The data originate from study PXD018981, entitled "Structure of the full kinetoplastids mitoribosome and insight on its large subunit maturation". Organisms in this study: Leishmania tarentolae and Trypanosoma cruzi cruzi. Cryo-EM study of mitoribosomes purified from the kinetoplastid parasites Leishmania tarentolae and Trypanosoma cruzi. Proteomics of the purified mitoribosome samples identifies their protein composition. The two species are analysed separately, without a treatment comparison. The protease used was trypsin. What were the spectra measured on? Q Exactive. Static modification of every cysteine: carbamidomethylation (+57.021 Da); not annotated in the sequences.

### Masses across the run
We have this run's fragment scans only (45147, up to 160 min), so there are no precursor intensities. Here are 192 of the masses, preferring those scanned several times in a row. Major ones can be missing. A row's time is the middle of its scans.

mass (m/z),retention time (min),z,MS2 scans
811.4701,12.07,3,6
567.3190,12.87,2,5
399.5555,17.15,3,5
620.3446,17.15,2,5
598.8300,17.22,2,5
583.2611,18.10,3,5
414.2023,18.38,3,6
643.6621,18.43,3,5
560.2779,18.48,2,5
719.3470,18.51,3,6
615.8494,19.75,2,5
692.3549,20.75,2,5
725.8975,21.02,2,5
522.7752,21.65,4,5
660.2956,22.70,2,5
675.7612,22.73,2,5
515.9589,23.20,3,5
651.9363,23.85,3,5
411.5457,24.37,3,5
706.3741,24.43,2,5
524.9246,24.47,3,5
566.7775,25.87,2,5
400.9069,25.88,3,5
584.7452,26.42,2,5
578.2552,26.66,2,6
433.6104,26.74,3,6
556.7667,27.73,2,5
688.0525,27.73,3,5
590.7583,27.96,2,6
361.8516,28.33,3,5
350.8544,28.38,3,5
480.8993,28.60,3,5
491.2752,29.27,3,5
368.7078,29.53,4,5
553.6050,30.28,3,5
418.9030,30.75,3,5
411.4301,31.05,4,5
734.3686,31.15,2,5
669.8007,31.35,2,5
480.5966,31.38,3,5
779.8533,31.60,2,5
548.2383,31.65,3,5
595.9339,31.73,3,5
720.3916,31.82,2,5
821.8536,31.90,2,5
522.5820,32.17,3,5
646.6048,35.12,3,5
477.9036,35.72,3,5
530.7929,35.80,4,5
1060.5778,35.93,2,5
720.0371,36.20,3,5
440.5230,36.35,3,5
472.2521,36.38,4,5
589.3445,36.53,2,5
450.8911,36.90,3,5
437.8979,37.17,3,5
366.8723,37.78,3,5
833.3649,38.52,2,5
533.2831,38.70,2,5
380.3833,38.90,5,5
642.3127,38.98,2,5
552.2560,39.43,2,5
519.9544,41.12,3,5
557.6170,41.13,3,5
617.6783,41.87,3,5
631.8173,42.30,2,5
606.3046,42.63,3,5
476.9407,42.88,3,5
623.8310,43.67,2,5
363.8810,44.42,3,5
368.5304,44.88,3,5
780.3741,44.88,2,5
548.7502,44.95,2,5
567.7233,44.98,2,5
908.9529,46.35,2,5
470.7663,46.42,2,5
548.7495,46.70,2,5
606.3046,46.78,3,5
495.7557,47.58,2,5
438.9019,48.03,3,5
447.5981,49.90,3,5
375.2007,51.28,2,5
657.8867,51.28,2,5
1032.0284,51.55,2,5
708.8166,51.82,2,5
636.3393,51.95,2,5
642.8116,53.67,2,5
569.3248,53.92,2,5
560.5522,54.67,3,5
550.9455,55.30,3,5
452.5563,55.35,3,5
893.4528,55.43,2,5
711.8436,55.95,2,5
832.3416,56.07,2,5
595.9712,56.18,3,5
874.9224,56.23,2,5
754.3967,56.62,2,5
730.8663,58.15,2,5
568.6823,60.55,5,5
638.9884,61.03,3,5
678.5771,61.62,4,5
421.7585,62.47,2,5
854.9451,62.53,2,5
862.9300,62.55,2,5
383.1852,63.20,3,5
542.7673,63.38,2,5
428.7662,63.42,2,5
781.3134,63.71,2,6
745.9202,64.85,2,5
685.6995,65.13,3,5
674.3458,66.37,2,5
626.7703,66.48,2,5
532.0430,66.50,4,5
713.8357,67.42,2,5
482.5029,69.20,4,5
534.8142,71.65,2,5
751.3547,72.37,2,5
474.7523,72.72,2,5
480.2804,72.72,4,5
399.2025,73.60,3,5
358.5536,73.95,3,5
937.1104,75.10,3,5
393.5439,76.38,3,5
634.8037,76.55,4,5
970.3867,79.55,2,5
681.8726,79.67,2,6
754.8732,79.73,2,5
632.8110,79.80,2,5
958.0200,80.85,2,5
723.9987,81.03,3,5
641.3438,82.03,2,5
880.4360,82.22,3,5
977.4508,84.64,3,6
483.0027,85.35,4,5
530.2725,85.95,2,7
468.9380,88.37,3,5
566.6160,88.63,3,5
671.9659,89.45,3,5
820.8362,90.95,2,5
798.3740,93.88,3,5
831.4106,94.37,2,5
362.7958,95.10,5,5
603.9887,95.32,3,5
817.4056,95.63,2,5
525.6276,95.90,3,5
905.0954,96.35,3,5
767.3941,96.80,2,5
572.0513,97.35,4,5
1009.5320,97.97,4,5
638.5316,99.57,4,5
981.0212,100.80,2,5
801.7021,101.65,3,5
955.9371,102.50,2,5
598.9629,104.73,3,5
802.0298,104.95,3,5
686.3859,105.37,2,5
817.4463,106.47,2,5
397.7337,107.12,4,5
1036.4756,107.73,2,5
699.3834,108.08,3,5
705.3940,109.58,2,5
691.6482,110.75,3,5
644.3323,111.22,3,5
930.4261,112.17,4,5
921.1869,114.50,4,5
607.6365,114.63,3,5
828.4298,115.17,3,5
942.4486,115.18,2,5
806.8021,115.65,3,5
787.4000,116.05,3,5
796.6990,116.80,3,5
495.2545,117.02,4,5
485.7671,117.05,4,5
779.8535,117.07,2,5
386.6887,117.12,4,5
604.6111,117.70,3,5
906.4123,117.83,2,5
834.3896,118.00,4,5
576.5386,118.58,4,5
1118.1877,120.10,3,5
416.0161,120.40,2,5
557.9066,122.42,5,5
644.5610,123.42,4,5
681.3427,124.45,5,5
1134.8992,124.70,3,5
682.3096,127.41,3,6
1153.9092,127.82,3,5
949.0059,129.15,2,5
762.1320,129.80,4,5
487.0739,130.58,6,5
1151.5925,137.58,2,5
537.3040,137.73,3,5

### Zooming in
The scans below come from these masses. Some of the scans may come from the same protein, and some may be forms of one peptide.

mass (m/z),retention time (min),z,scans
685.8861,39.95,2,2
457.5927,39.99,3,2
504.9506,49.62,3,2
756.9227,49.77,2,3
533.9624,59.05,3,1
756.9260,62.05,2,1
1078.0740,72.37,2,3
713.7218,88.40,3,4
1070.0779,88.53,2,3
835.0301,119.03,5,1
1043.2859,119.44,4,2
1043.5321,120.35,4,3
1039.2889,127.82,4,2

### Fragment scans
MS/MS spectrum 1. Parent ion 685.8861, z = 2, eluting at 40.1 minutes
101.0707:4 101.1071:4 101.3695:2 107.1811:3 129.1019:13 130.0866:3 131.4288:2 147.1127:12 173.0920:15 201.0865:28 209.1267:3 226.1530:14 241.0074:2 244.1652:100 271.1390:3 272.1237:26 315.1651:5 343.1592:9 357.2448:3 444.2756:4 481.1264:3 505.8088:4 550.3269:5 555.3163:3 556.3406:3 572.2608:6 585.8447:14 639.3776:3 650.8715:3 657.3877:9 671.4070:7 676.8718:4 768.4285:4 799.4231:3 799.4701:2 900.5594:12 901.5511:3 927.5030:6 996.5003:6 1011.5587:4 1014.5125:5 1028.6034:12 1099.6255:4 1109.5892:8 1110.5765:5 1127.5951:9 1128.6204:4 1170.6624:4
Explained peaks: y1 = 147.1127 | y2 = 244.1652 | y3 = 357.2448 | y4 = 444.2756 | y6 = 671.4070 | y8 = 900.5594 | y9 = 1028.6034 | y10 = 1099.6255 | y10²⁺ = 550.3269 | y11 = 1170.6624 | y11²⁺ = 585.8447 | b2 = 201.0865 | b3 = 272.1237 | b4 = 343.1592 | b6 = 572.2608 | b8 = 799.4231 | b9 = 927.5030 | b10 = 1014.5125 | b11 = 1127.5951 | y1-H2O = 129.1019 | y1-NH3 = 130.0866 | y2-H2O = 226.1530 | y5-NH3 = 555.3163 | y9-NH3 = 1011.5587 | y9-H2O²⁺ = 505.8088 | b10-H2O = 996.5003 | b11-H2O = 1109.5892 | b11-NH3 = 1110.5765 | a2 = 173.0920 | a4 = 315.1651 | precursor-H2O²⁺ = 676.8718 | AAQ internal = 271.1390 | imm(Q) = 101.0707 | imm(K) = 101.1071
Leading candidate: AEAAQTKVQSIPK - 99%
From: dihydrolipoyllysine-residue acetyltransferase (ECC02_005820, A0A7J6Y4U5, Trypanosoma cruzi)

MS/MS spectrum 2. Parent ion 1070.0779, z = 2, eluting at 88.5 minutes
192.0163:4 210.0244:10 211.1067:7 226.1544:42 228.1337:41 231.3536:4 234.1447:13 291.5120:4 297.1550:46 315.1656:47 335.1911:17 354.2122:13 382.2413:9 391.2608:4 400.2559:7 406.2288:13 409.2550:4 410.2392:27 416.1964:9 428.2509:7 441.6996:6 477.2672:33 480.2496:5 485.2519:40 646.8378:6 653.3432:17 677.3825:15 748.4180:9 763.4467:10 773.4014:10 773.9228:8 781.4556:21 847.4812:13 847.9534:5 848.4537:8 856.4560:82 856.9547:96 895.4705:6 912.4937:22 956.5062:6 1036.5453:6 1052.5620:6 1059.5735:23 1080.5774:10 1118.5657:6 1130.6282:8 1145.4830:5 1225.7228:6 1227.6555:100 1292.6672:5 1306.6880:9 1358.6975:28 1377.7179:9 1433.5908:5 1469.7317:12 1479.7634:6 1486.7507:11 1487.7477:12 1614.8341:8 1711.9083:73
Explained peaks: y2 = 234.1447 | y3 = 335.1911 | y4 = 406.2288 | y5 = 477.2672 | y7 = 677.3825 | y8 = 748.4180 | y9 = 847.4812 | y11 = 1059.5735 | y13 = 1227.6555 | y14 = 1358.6975 | y15 = 1486.7507 | y16 = 1614.8341 | y17 = 1711.9083 | y17²⁺ = 856.4560 | y19²⁺ = 956.5062 | b2 = 228.1337 | b3 = 315.1656 | b4 = 428.2509 | b7 = 781.4556 | b8 = 912.4937 | b10 = 1080.5774 | b12 = 1292.6672 | b12²⁺ = 646.8378 | y15-NH3 = 1469.7317 | y17-NH3²⁺ = 847.9534 | b2-NH3 = 211.1067 | b3-H2O = 297.1550 | b4-H2O = 410.2392 | b7-H2O = 763.4467 | b8-NH3 = 895.4705 | b15-H2O²⁺ = 773.4014 | a4 = 400.2559 | PK internal = 226.1544 | PKQ internal = 354.2122 | PKQM internal = 485.2519 | PKQMPA internal = 653.3432 | y17-NH3²⁺+i = 848.4537 | y17²⁺+i = 856.9547 | y15+i = 1487.7477
Leading candidate: VQSIPKQMPAPDVATVAATSK - 99%
From: dihydrolipoyllysine-residue acetyltransferase (ECC02_005820, A0A7J6Y4U5, Trypanosoma cruzi)

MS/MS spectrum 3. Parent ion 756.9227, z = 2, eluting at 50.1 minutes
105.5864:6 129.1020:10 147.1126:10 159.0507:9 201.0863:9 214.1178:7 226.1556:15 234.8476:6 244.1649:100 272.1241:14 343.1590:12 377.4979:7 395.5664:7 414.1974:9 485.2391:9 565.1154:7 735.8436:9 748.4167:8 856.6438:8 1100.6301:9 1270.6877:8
Compared with scan 1, the neutral mass is about 142.07 Da heavier. The peaks in common include scan 1's y1 and y2. Shifted by that mass: that scan's b2 to 343.1590 (b4 here), b3 to 414.1974 (b5 here), b4 to 485.2391 (b6 here).
Explained peaks: y1 = 147.1126 | y2 = 244.1649 | b3 = 214.1178 | b4 = 343.1590 | b5 = 414.1974 | b6 = 485.2391 | y1-H2O = 129.1020 | y2-H2O = 226.1556 | AE internal = 201.0863 | AAE internal = 272.1241
Leading candidate: AAAEAAQTKVQSIPK - 90%
From: dihydrolipoyllysine-residue acetyltransferase (ECC02_005820, A0A7J6Y4U5, Trypanosoma cruzi)

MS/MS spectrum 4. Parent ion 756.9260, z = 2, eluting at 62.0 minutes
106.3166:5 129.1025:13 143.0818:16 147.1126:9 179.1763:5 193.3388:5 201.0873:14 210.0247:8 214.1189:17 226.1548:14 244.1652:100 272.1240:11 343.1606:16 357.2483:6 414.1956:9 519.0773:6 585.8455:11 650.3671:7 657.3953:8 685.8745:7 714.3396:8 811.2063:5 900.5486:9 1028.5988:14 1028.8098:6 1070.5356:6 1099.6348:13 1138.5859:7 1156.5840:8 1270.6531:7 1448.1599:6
The same precursor as scan 3, but 12 min later. Shared peaks include scan 3's b3, b4, b5, y1 and y2.
Explained peaks: y1 = 147.1126 | y2 = 244.1652 | y3 = 357.2483 | y8 = 900.5486 | y9 = 1028.5988 | y10 = 1099.6348 | y11²⁺ = 585.8455 | y12²⁺ = 650.3671 | y13²⁺ = 685.8745 | b2 = 143.0818 | b3 = 214.1189 | b4 = 343.1606 | b5 = 414.1956 | b8 = 714.3396 | b12 = 1156.5840 | y1-H2O = 129.1025 | y2-H2O = 226.1548 | b12-H2O = 1138.5859 | AE internal = 201.0873 | AAE internal = 272.1240
Leading candidate: AAAEAAQTKVQSIPK - 99%
From: dihydrolipoyllysine-residue acetyltransferase (ECC02_005820, A0A7J6Y4U5, Trypanosoma cruzi)

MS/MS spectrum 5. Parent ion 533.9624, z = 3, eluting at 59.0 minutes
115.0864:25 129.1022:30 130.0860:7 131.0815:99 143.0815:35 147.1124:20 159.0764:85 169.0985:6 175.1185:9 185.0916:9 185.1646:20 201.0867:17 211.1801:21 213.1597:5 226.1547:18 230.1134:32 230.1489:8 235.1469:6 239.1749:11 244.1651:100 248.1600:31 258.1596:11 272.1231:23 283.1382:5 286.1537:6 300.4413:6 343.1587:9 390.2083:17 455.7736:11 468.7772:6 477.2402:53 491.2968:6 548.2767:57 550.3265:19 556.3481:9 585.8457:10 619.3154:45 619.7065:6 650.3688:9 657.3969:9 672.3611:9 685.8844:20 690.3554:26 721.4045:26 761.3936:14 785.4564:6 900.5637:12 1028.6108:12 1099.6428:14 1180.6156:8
Against scan 4, this peptide measures about 87.03 Da heavier. Recurring here: that scan's y1, y2, y9, y10, y11²⁺, y12²⁺ and y13²⁺. Moved by the same mass: scan 4's b2 to 230.1134 (b3 here).
Explained peaks: y1 = 147.1124 | y2 = 244.1651 | y9 = 1028.6108 | y10 = 1099.6428 | y10²⁺ = 550.3265 | y11²⁺ = 585.8457 | y12²⁺ = 650.3688 | y13²⁺ = 685.8844 | y14²⁺ = 721.4045 | b2 = 159.0764 | b3 = 230.1134 | y1-H2O = 129.1022 | y1-NH3 = 130.0860 | y2-H2O = 226.1547 | b4-H2O = 283.1382 | a2 = 131.0815 | AA-CO internal = 115.0864 | AA internal = 143.0815 | AE internal = 201.0867 | TK internal = 230.1489 | AAE internal = 272.1231 | AAAE internal = 343.1587
Leading candidate: SAAAEAAQTKVQSIPK - 99%
From: dihydrolipoyllysine-residue acetyltransferase (ECC02_005820, A0A7J6Y4U5, Trypanosoma cruzi)

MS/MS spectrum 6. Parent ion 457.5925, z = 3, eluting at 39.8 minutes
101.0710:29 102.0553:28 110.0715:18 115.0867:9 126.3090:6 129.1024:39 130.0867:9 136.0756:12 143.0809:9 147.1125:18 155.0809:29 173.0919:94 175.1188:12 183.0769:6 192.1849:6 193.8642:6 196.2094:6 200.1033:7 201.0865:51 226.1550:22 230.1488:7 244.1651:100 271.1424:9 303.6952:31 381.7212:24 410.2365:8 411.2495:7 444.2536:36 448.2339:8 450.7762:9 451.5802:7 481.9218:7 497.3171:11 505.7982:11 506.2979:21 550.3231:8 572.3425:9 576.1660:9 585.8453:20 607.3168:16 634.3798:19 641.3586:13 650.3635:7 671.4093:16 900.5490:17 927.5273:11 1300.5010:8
Same neutral mass as scan 1, in a different charge state and at about the same time. The peaks in common include that scan's b2, y1, y2, y6, y8, y10²⁺ and y11²⁺.
Explained peaks: y1 = 147.1125 | y2 = 244.1651 | y5 = 572.3425 | y6 = 671.4093 | y8 = 900.5490 | y8²⁺ = 450.7762 | y10²⁺ = 550.3231 | y11²⁺ = 585.8453 | y12²⁺ = 650.3635 | b2 = 201.0865 | y1-H2O = 129.1024 | y1-NH3 = 130.0867 | y2-H2O = 226.1550 | y9-H2O²⁺ = 505.7982 | y9-NH3²⁺ = 506.2979 | y12-H2O²⁺ = 641.3586 | b2-H2O = 183.0769 | a2 = 173.0919 | AA-CO internal = 115.0867 | AA internal = 143.0809 | AQ internal = 200.1033 | TK internal = 230.1488 | imm(Q) = 101.0710 | imm(E) = 102.0553
Leading candidate: AEAAQTKVQSIPK - 99%
From: dihydrolipoyllysine-residue acetyltransferase (ECC02_005820, A0A7J6Y4U5, Trypanosoma cruzi)

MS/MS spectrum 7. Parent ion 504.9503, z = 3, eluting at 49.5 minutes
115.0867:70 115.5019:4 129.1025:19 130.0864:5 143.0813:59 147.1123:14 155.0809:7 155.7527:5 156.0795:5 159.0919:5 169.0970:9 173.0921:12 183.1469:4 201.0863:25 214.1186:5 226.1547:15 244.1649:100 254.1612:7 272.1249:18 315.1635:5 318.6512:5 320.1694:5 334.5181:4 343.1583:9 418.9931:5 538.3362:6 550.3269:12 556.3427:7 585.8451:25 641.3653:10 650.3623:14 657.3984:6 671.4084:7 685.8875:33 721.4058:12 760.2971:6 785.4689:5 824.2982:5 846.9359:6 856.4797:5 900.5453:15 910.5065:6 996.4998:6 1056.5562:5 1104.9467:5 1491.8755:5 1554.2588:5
Same neutral mass as scan 3, in a different charge state. The peaks in common include that scan's b3, b4, y1 and y2.
Explained peaks: y1 = 147.1123 | y2 = 244.1649 | y6 = 671.4084 | y8 = 900.5453 | y10²⁺ = 550.3269 | y11²⁺ = 585.8451 | y12²⁺ = 650.3623 | y13²⁺ = 685.8875 | y14²⁺ = 721.4058 | b2 = 143.0813 | b3 = 214.1186 | b4 = 343.1583 | y1-H2O = 129.1025 | y1-NH3 = 130.0864 | y2-H2O = 226.1547 | y12-H2O²⁺ = 641.3653 | a2 = 115.0867 | a4 = 315.1635 | AE-CO internal = 173.0921 | AE internal = 201.0863 | AAE internal = 272.1249
Leading candidate: AAAEAAQTKVQSIPK - 99%
From: dihydrolipoyllysine-residue acetyltransferase (ECC02_005820, A0A7J6Y4U5, Trypanosoma cruzi)

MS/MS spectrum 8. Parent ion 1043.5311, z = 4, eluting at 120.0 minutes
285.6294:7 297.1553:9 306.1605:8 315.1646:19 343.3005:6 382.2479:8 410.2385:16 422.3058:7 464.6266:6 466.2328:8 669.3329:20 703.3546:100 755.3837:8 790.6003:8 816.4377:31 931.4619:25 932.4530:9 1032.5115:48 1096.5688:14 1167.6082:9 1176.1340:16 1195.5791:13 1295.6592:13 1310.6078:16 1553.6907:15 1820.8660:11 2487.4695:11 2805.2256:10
Explained peaks: y2 = 306.1605 | y6 = 703.3546 | y7 = 816.4377 | y8 = 931.4619 | y8²⁺ = 466.2328 | y9 = 1032.5115 | y10 = 1195.5791 | y11 = 1310.6078 | y13 = 1553.6907 | y16 = 1820.8660 | b3 = 315.1646 | b10 = 1096.5688 | b23²⁺ = 1176.1340 | b3-H2O = 297.1553 | b4-H2O = 410.2385 | b23-NH3²⁺ = 1167.6082
Leading candidate: VQSIPKQM[+15.9949]PAPDVATVAATSKLTPAVNEN[+0.9840]YTDIPVSNMR - 80%; or VQSIPKQM[+15.9949]PAPDVATVAATSKLTPAVN[+0.9840]ENYTDIPVSNMR - 5%
Too few site-determining ions to place the modification firmly.
From: dihydrolipoyllysine-residue acetyltransferase (ECC02_005820, A0A7J6Y4U5, Trypanosoma cruzi)

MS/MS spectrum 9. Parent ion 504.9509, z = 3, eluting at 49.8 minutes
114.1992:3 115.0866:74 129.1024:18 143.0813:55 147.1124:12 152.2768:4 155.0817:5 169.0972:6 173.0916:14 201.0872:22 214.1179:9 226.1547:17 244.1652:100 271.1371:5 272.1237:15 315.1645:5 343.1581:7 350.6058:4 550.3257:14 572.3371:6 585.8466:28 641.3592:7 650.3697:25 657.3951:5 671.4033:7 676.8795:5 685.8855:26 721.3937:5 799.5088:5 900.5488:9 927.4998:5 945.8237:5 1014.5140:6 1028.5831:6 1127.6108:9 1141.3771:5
Same neutral mass as scan 3, in a different charge state and at about the same time. Recurring here: that scan's b3, b4, y1 and y2.
Explained peaks: y1 = 147.1124 | y2 = 244.1652 | y5 = 572.3371 | y6 = 671.4033 | y7 = 799.5088 | y8 = 900.5488 | y10²⁺ = 550.3257 | y11²⁺ = 585.8466 | y12²⁺ = 650.3697 | y13²⁺ = 685.8855 | y14²⁺ = 721.3937 | b2 = 143.0813 | b3 = 214.1179 | b4 = 343.1581 | y1-H2O = 129.1024 | y2-H2O = 226.1547 | y12-H2O²⁺ = 641.3592 | y13-H2O²⁺ = 676.8795 | a2 = 115.0866 | a4 = 315.1645 | AE-CO internal = 173.0916 | AE internal = 201.0872 | AAQ internal = 271.1371 | AAE internal = 272.1237
Leading candidate: AAAEAAQTKVQSIPK - 99%
From: dihydrolipoyllysine-residue acetyltransferase (ECC02_005820, A0A7J6Y4U5, Trypanosoma cruzi)

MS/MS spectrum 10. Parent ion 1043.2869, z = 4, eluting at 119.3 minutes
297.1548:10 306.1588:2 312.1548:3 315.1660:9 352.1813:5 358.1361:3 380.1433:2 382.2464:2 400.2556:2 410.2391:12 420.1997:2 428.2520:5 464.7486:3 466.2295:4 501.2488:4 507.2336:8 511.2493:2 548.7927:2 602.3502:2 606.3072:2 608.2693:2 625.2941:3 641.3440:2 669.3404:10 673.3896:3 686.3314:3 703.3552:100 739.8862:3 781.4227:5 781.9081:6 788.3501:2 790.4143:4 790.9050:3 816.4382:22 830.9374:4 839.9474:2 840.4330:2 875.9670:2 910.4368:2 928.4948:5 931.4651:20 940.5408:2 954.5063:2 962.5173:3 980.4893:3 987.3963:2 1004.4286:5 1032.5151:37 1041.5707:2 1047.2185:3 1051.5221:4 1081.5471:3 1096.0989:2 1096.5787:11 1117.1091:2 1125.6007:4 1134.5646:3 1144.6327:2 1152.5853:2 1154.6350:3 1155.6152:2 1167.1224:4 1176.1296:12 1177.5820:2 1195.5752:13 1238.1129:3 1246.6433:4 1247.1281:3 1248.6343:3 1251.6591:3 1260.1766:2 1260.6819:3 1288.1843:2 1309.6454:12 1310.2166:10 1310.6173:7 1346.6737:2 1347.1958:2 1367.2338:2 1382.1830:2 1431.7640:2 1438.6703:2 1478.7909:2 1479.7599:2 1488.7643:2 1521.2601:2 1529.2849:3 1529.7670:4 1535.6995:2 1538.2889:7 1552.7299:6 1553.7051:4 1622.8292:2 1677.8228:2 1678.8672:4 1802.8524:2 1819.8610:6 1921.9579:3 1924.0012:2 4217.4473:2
Explained peaks: y2 = 306.1588 | y3 = 420.1997 | y4 = 507.2336 | y5 = 606.3072 | y6 = 703.3552 | y6²⁺ = 352.1813 | y7 = 816.4382 | y8 = 931.4651 | y8²⁺ = 466.2295 | y9 = 1032.5151 | y10 = 1195.5752 | y11 = 1309.6454 | y12 = 1438.6703 | y13 = 1552.7299 | y16 = 1819.8610 | y16²⁺ = 910.4368 | y19²⁺ = 1081.5471 | y23²⁺ = 1246.6433 | y25²⁺ = 1346.6737 | y26²⁺ = 1382.1830 | y27²⁺ = 1431.7640 | b3 = 315.1660 | b4 = 428.2520 | b8 = 928.4948 | b8²⁺ = 464.7486 | b10 = 1096.5787 | b10²⁺ = 548.7927 | b14 = 1478.7909 | b14²⁺ = 739.8862 | b15²⁺ = 790.4143 | b16 = 1678.8672 | b16²⁺ = 839.9474 | b22²⁺ = 1125.6007 | b23²⁺ = 1176.1296 | b25²⁺ = 1260.1766 | b28³⁺ = 954.5063 | b32²⁺ = 1677.8228 | y6-NH3 = 686.3314 | y10-H2O = 1177.5820 | y13-NH3 = 1535.6995 | y16-NH3 = 1802.8524 | y23-NH3²⁺ = 1238.1129 | y29-NH3²⁺ = 1529.2849 | b3-H2O = 297.1548 | b4-H2O = 410.2391 | b15-NH3²⁺ = 781.9081 | b16-H2O²⁺ = 830.9374 | b22-NH3²⁺ = 1117.1091 | b23-H2O²⁺ = 1167.1224 | b25-NH3²⁺ = 1251.6591 | b29-NH3²⁺ = 1479.7599 | b37-H2O²⁺ = 1924.0012 | a4 = 400.2556 | PDV internal = 312.1548 | NEN internal = 358.1361 | YTD internal = 380.1433 | PKQM[+15.9949] internal = 501.2488 | PAVNE internal = 511.2493 | PAVNEN internal = 625.2941 | PKQM[+15.9949]PA internal = 669.3404 | b25²⁺+i = 1260.6819
Leading candidate: VQSIPKQM[+15.9949]PAPDVATVAATSKLTPAVNENYTDIPVSNMR - 99%
From: dihydrolipoyllysine-residue acetyltransferase (ECC02_005820, A0A7J6Y4U5, Trypanosoma cruzi)

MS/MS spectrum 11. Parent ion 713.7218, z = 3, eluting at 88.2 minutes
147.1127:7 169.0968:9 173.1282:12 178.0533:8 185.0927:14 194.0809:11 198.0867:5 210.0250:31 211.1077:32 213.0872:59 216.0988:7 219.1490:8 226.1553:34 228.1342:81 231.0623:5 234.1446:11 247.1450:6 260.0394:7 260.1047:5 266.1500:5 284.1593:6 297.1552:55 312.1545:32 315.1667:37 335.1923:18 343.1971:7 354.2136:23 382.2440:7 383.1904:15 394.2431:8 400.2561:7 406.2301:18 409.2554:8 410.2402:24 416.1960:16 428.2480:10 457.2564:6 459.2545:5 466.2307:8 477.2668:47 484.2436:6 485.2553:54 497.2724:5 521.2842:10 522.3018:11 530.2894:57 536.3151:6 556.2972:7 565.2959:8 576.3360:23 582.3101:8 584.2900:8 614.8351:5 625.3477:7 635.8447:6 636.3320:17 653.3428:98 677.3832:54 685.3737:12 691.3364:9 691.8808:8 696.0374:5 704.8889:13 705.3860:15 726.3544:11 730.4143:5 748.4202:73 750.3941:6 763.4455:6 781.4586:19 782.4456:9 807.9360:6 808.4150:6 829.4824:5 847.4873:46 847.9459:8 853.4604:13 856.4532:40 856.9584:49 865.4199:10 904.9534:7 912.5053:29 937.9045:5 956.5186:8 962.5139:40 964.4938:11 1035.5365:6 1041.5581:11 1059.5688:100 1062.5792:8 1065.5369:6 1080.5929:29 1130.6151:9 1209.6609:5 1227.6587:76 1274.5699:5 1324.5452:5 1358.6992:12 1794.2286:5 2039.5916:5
Same neutral mass as scan 2, at another charge and at about the same time. The peaks in common include scan 2's y7, y8, y9, y11, y13, y14, y17²⁺ and y19²⁺.
Explained peaks: y1 = 147.1127 | y2 = 234.1446 | y3 = 335.1923 | y4 = 406.2301 | y5 = 477.2668 | y6 = 576.3360 | y7 = 677.3832 | y8 = 748.4202 | y9 = 847.4873 | y10 = 962.5139 | y11 = 1059.5688 | y11²⁺ = 530.2894 | y12 = 1130.6151 | y13 = 1227.6587 | y14 = 1358.6992 | y16²⁺ = 807.9360 | y17²⁺ = 856.4532 | y19²⁺ = 956.5186 | b2 = 228.1342 | b3 = 315.1667 | b4 = 428.2480 | b7 = 781.4586 | b8 = 912.5053 | b10 = 1080.5929 | y5-H2O = 459.2545 | y8-H2O = 730.4143 | y9-H2O = 829.4824 | y11-H2O = 1041.5581 | y11-H2O²⁺ = 521.2842 | y17-NH3²⁺ = 847.9459 | b2-NH3 = 211.1077 | b3-H2O = 297.1552 | b4-H2O = 410.2402 | b7-H2O = 763.4455 | b10-H2O = 1062.5792 | a4 = 400.2561 | PA internal = 169.0968 | PD-CO internal = 185.0927 | QS-H2O internal = 198.0867 | PD internal = 213.0872 | QS internal = 216.0988 | PK internal = 226.1553 | QM internal = 260.1047 | PAP internal = 266.1500 | PDV internal = 312.1545 | ATVA internal = 343.1971 | PKQ internal = 354.2136 | APDV internal = 383.1904 | PDVAT internal = 484.2436 | PKQM internal = 485.2553 | PKQMP internal = 582.3101 | PKQMPA internal = 653.3428 | y17²⁺+i = 856.9584
Leading candidate: VQSIPKQMPAPDVATVAATSK - 99%
From: dihydrolipoyllysine-residue acetyltransferase (ECC02_005820, A0A7J6Y4U5, Trypanosoma cruzi)

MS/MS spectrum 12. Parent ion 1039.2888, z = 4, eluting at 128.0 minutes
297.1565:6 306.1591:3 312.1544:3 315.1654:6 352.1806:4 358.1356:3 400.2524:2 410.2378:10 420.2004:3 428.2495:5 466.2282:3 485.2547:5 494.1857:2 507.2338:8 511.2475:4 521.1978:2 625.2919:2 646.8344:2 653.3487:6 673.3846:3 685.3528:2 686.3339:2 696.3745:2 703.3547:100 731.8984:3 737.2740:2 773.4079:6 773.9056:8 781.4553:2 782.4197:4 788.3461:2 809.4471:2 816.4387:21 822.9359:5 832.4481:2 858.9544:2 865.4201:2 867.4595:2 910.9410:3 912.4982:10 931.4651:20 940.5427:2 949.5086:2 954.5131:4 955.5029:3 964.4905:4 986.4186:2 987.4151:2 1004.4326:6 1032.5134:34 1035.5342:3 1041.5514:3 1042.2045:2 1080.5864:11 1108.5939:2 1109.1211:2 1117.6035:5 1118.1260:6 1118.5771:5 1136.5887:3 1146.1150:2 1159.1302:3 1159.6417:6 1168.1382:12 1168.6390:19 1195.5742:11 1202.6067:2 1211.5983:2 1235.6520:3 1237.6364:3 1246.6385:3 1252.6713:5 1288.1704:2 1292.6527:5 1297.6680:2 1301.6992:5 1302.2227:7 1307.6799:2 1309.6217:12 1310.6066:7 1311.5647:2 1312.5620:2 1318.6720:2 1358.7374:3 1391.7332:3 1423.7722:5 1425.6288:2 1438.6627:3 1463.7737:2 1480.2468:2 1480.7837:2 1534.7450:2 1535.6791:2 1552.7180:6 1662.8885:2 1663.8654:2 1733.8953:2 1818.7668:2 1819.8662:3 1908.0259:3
Relative to scan 10, this peptide measures about 15.99 Da lighter. Shared peaks include that scan's y8, y9, y10, y11, y12, y13, y16 and y23²⁺. Shifted by that mass, divided by the ion's charge: scan 10's b8 to 912.4982, b10 to 1080.5864, b14²⁺ to 731.8984, b15²⁺ to 782.4197, b16 to 1662.8885.
Explained peaks: y2 = 306.1591 | y3 = 420.2004 | y4 = 507.2338 | y6 = 703.3547 | y6²⁺ = 352.1806 | y7 = 816.4387 | y8 = 931.4651 | y9 = 1032.5134 | y10 = 1195.5742 | y11 = 1309.6217 | y12 = 1438.6627 | y13 = 1552.7180 | y16 = 1819.8662 | y23²⁺ = 1246.6385 | b3 = 315.1654 | b4 = 428.2495 | b7 = 781.4553 | b8 = 912.4982 | b10 = 1080.5864 | b12 = 1292.6527 | b12²⁺ = 646.8344 | b13 = 1391.7332 | b13²⁺ = 696.3745 | b14²⁺ = 731.8984 | b15²⁺ = 782.4197 | b16 = 1662.8885 | b17²⁺ = 867.4595 | b22²⁺ = 1117.6035 | b23²⁺ = 1168.1382 | b27²⁺ = 1358.7374 | b30³⁺ = 1041.5514 | y6-H2O = 685.3528 | y6-NH3 = 686.3339 | y13-NH3 = 1535.6791 | y22-NH3²⁺ = 1202.6067 | y28-H2O²⁺ = 1480.2468 | b3-H2O = 297.1565 | b4-H2O = 410.2378 | b11-H2O = 1159.6417 | b15-H2O²⁺ = 773.4079 | b15-NH3²⁺ = 773.9056 | b16-H2O²⁺ = 822.9359 | b17-NH3²⁺ = 858.9544 | b22-H2O²⁺ = 1108.5939 | b23-H2O²⁺ = 1159.1302 | a4 = 400.2524 | PDV internal = 312.1544 | NEN internal = 358.1356 | PKQM internal = 485.2547 | NYTD internal = 494.1857 | PAVNE internal = 511.2475 | NENY internal = 521.1978 | PAVNEN internal = 625.2919 | b23²⁺+i = 1168.6390
Leading candidate: VQSIPKQMPAPDVATVAATSKLTPAVNENYTDIPVSNMR - 99%
From: dihydrolipoyllysine-residue acetyltransferase (ECC02_005820, A0A7J6Y4U5, Trypanosoma cruzi)

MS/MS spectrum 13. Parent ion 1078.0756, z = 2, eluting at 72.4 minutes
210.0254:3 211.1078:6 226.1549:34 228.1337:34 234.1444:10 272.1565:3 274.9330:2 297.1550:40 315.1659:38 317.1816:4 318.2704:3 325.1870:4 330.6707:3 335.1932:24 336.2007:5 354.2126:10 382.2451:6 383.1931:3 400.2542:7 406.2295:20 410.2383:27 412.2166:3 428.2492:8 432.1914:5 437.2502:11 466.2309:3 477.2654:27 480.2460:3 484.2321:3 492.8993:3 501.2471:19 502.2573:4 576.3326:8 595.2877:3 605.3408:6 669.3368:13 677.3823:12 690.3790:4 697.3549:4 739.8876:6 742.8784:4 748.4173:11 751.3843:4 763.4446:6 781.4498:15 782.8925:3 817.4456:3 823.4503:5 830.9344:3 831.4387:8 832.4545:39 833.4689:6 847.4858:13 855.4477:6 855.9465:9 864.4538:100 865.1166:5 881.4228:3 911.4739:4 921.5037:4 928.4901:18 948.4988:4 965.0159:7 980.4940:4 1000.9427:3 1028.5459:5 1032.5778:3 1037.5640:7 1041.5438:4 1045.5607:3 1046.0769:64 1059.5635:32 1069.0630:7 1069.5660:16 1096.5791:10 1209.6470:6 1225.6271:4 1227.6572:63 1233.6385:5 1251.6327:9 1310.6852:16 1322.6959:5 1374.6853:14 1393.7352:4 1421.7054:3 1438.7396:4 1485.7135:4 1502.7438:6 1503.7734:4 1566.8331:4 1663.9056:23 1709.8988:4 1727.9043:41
Compared with scan 11, the neutral mass is about 15.99 Da heavier. Shared peaks include scan 11's y4, y5, y6, y7, y8, y9, y11 and y13. Shifted by that mass, divided by the ion's charge: that scan's b8 to 928.4901, b10 to 1096.5791, y14 to 1374.6853, y17²⁺ to 864.4538.
Explained peaks: y2 = 234.1444 | y3 = 335.1932 | y4 = 406.2295 | y5 = 477.2654 | y6 = 576.3326 | y7 = 677.3823 | y8 = 748.4173 | y9 = 847.4858 | y11 = 1059.5635 | y13 = 1227.6572 | y14 = 1374.6853 | y15 = 1502.7438 | y17 = 1727.9043 | y17²⁺ = 864.4538 | y20²⁺ = 1028.5459 | b2 = 228.1337 | b3 = 315.1659 | b4 = 428.2492 | b7 = 781.4498 | b8 = 928.4901 | b10 = 1096.5791 | b14²⁺ = 739.8876 | y3-H2O = 317.1816 | y11-H2O = 1041.5438 | y13-H2O = 1209.6470 | y14-CH4SO = 1310.6852 | y15-NH3 = 1485.7135 | y15-H2O²⁺ = 742.8784 | y17-CH4SO = 1663.9056 | y17-H2O = 1709.8988 | y17-CH4SO²⁺ = 832.4545 | y17-H2O²⁺ = 855.4477 | y17-NH3²⁺ = 855.9465 | b2-NH3 = 211.1078 | b3-H2O = 297.1550 | b4-H2O = 410.2383 | b7-H2O = 763.4446 | b8-NH3 = 911.4739 | b10-CH4SO = 1032.5778 | b16-H2O²⁺ = 830.9344 | b16-NH3²⁺ = 831.4387 | a4 = 400.2542 | precursor-CH4SO²⁺ = 1046.0769 | precursor-H2O²⁺ = 1069.0630 | precursor-NH3²⁺ = 1069.5660 | PK internal = 226.1549 | PKQ internal = 354.2126 | APDV internal = 383.1931 | PAPDV internal = 480.2460 | PKQM[+15.9949] internal = 501.2471 | PKQM[+15.9949]PA internal = 669.3368
Leading candidate: VQSIPKQM[+15.9949]PAPDVATVAATSK - 99%
From: dihydrolipoyllysine-residue acetyltransferase (ECC02_005820, A0A7J6Y4U5, Trypanosoma cruzi)

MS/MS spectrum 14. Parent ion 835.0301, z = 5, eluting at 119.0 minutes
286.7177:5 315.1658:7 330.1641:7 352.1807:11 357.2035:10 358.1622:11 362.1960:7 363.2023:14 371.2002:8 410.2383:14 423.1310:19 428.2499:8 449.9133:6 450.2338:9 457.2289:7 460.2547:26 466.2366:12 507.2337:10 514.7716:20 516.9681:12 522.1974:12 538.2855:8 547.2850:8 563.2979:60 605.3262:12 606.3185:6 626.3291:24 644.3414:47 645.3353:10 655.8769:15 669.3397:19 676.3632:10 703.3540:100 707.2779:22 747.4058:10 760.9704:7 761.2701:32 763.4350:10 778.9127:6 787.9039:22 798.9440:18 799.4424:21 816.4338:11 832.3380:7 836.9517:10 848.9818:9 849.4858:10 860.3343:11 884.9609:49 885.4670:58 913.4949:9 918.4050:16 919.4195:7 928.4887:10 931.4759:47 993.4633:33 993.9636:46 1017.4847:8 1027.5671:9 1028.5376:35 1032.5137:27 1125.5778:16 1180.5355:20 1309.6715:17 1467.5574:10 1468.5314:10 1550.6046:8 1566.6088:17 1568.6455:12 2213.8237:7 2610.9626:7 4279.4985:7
Explained peaks: y4 = 507.2337 | y6 = 703.3540 | y6²⁺ = 352.1807 | y7 = 816.4338 | y8²⁺ = 466.2366 | y9 = 1032.5137 | b3 = 315.1658 | b4 = 428.2499 | b8 = 928.4887 | y8-H2O²⁺ = 457.2289 | b4-H2O = 410.2383 | TDI internal = 330.1641 | PKQM[+15.9949]PA internal = 669.3397
Leading candidate: VQSIPKQM[+15.9949]PAPDVATVAATSKLTPAVNENYTDIPVSNMR as its M+1 isotope - 50%
From: dihydrolipoyllysine-residue acetyltransferase (ECC02_005820, A0A7J6Y4U5, Trypanosoma cruzi), if the peptide is right

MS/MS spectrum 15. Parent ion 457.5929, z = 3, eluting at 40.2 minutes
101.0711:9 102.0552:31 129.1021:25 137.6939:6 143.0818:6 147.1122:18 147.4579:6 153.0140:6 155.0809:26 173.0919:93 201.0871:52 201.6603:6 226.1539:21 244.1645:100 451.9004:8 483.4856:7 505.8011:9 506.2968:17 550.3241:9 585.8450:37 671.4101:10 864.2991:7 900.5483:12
Same neutral mass as scan 1, at another charge and at about the same time. Shared peaks include scan 1's b2, y1, y2, y6, y8, y10²⁺ and y11²⁺.
Explained peaks: y1 = 147.1122 | y2 = 244.1645 | y6 = 671.4101 | y8 = 900.5483 | y10²⁺ = 550.3241 | y11²⁺ = 585.8450 | b2 = 201.0871 | y1-H2O = 129.1021 | y2-H2O = 226.1539 | y9-H2O²⁺ = 505.8011 | y9-NH3²⁺ = 506.2968 | a2 = 173.0919 | AA internal = 143.0818 | imm(Q) = 101.0711 | imm(E) = 102.0552
Leading candidate: AEAAQTKVQSIPK - 99%
From: dihydrolipoyllysine-residue acetyltransferase (ECC02_005820, A0A7J6Y4U5, Trypanosoma cruzi)

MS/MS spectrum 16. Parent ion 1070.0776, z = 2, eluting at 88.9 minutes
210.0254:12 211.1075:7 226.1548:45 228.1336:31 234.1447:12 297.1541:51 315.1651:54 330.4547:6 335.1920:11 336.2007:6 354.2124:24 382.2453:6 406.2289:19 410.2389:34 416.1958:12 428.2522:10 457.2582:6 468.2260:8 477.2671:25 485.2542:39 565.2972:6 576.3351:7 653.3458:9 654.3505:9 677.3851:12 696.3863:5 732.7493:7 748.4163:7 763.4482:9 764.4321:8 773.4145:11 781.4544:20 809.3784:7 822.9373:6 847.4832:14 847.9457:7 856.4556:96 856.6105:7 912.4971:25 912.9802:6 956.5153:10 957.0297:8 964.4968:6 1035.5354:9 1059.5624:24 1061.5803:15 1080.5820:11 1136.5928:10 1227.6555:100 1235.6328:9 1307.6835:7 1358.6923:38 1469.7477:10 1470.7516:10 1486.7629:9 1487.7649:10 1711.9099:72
The same precursor as scan 2 and at about the same time. Recurring here: that scan's y9, y11, y13, y14, y15, y17, y17²⁺ and y19²⁺.
Explained peaks: y2 = 234.1447 | y3 = 335.1920 | y4 = 406.2289 | y5 = 477.2671 | y6 = 576.3351 | y7 = 677.3851 | y8 = 748.4163 | y9 = 847.4832 | y11 = 1059.5624 | y13 = 1227.6555 | y14 = 1358.6923 | y15 = 1486.7629 | y17 = 1711.9099 | y17²⁺ = 856.4556 | y19²⁺ = 956.5153 | b2 = 228.1336 | b3 = 315.1651 | b4 = 428.2522 | b7 = 781.4544 | b8 = 912.4971 | b10 = 1080.5820 | y15-NH3 = 1469.7477 | y17-NH3²⁺ = 847.9457 | b2-NH3 = 211.1075 | b3-H2O = 297.1541 | b4-H2O = 410.2389 | b7-H2O = 763.4482 | b7-NH3 = 764.4321 | b15-H2O²⁺ = 773.4145 | b16-H2O²⁺ = 822.9373 | precursor-NH3²⁺ = 1061.5803 | PK internal = 226.1548 | PKQ internal = 354.2124 | PKQM internal = 485.2542 | PKQMPA internal = 653.3458 | y15-NH3+i = 1470.7516 | y15+i = 1487.7649
Leading candidate: VQSIPKQMPAPDVATVAATSK - 99%
From: dihydrolipoyllysine-residue acetyltransferase (ECC02_005820, A0A7J6Y4U5, Trypanosoma cruzi)

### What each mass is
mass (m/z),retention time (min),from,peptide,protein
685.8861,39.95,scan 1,AEAAQTKVQSIPK,dihydrolipoyllysine-residue acetyltransferase (A0A7J6Y4U5)
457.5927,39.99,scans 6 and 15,AEAAQTKVQSIPK,dihydrolipoyllysine-residue acetyltransferase (A0A7J6Y4U5)
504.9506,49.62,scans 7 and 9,AAAEAAQTKVQSIPK,dihydrolipoyllysine-residue acetyltransferase (A0A7J6Y4U5)
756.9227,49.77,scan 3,AAAEAAQTKVQSIPK,dihydrolipoyllysine-residue acetyltransferase (A0A7J6Y4U5)
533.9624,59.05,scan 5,SAAAEAAQTKVQSIPK,dihydrolipoyllysine-residue acetyltransferase (A0A7J6Y4U5)
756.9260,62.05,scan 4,AAAEAAQTKVQSIPK,dihydrolipoyllysine-residue acetyltransferase (A0A7J6Y4U5)
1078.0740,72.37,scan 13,VQSIPKQM[+15.9949]PAPDVATVAATSK,dihydrolipoyllysine-residue acetyltransferase (A0A7J6Y4U5)
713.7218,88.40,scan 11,VQSIPKQMPAPDVATVAATSK,dihydrolipoyllysine-residue acetyltransferase (A0A7J6Y4U5)
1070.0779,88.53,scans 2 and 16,VQSIPKQMPAPDVATVAATSK,dihydrolipoyllysine-residue acetyltransferase (A0A7J6Y4U5)
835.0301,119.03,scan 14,VQSIPKQM[+15.9949]PAPDVATVAATSKLTPAVNENYTDIPVSNMR as its M+1 isotope (uncertain),"dihydrolipoyllysine-residue acetyltransferase (A0A7J6Y4U5), if the peptide is right"
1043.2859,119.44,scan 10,VQSIPKQM[+15.9949]PAPDVATVAATSKLTPAVNENYTDIPVSNMR,dihydrolipoyllysine-residue acetyltransferase (A0A7J6Y4U5)
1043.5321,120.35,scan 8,VQSIPKQM[+15.9949]PAPDVATVAATSKLTPAVNEN[+0.9840]YTDIPVSNMR (site uncertain),dihydrolipoyllysine-residue acetyltransferase (A0A7J6Y4U5)
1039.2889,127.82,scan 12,VQSIPKQMPAPDVATVAATSKLTPAVNENYTDIPVSNMR,dihydrolipoyllysine-residue acetyltransferase (A0A7J6Y4U5)

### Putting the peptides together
- Scans 1, 2, 3, 4, 5, 6, 7, 8, 9, 10, 11, 12, 13, 15 and 16: 5 peptides of dihydrolipoyllysine-residue acetyltransferase (ECC02_005820, A0A7J6Y4U5, Trypanosoma cruzi). These scans cover residues 198-246 of its 471 residues. Scan 14 may belong here too.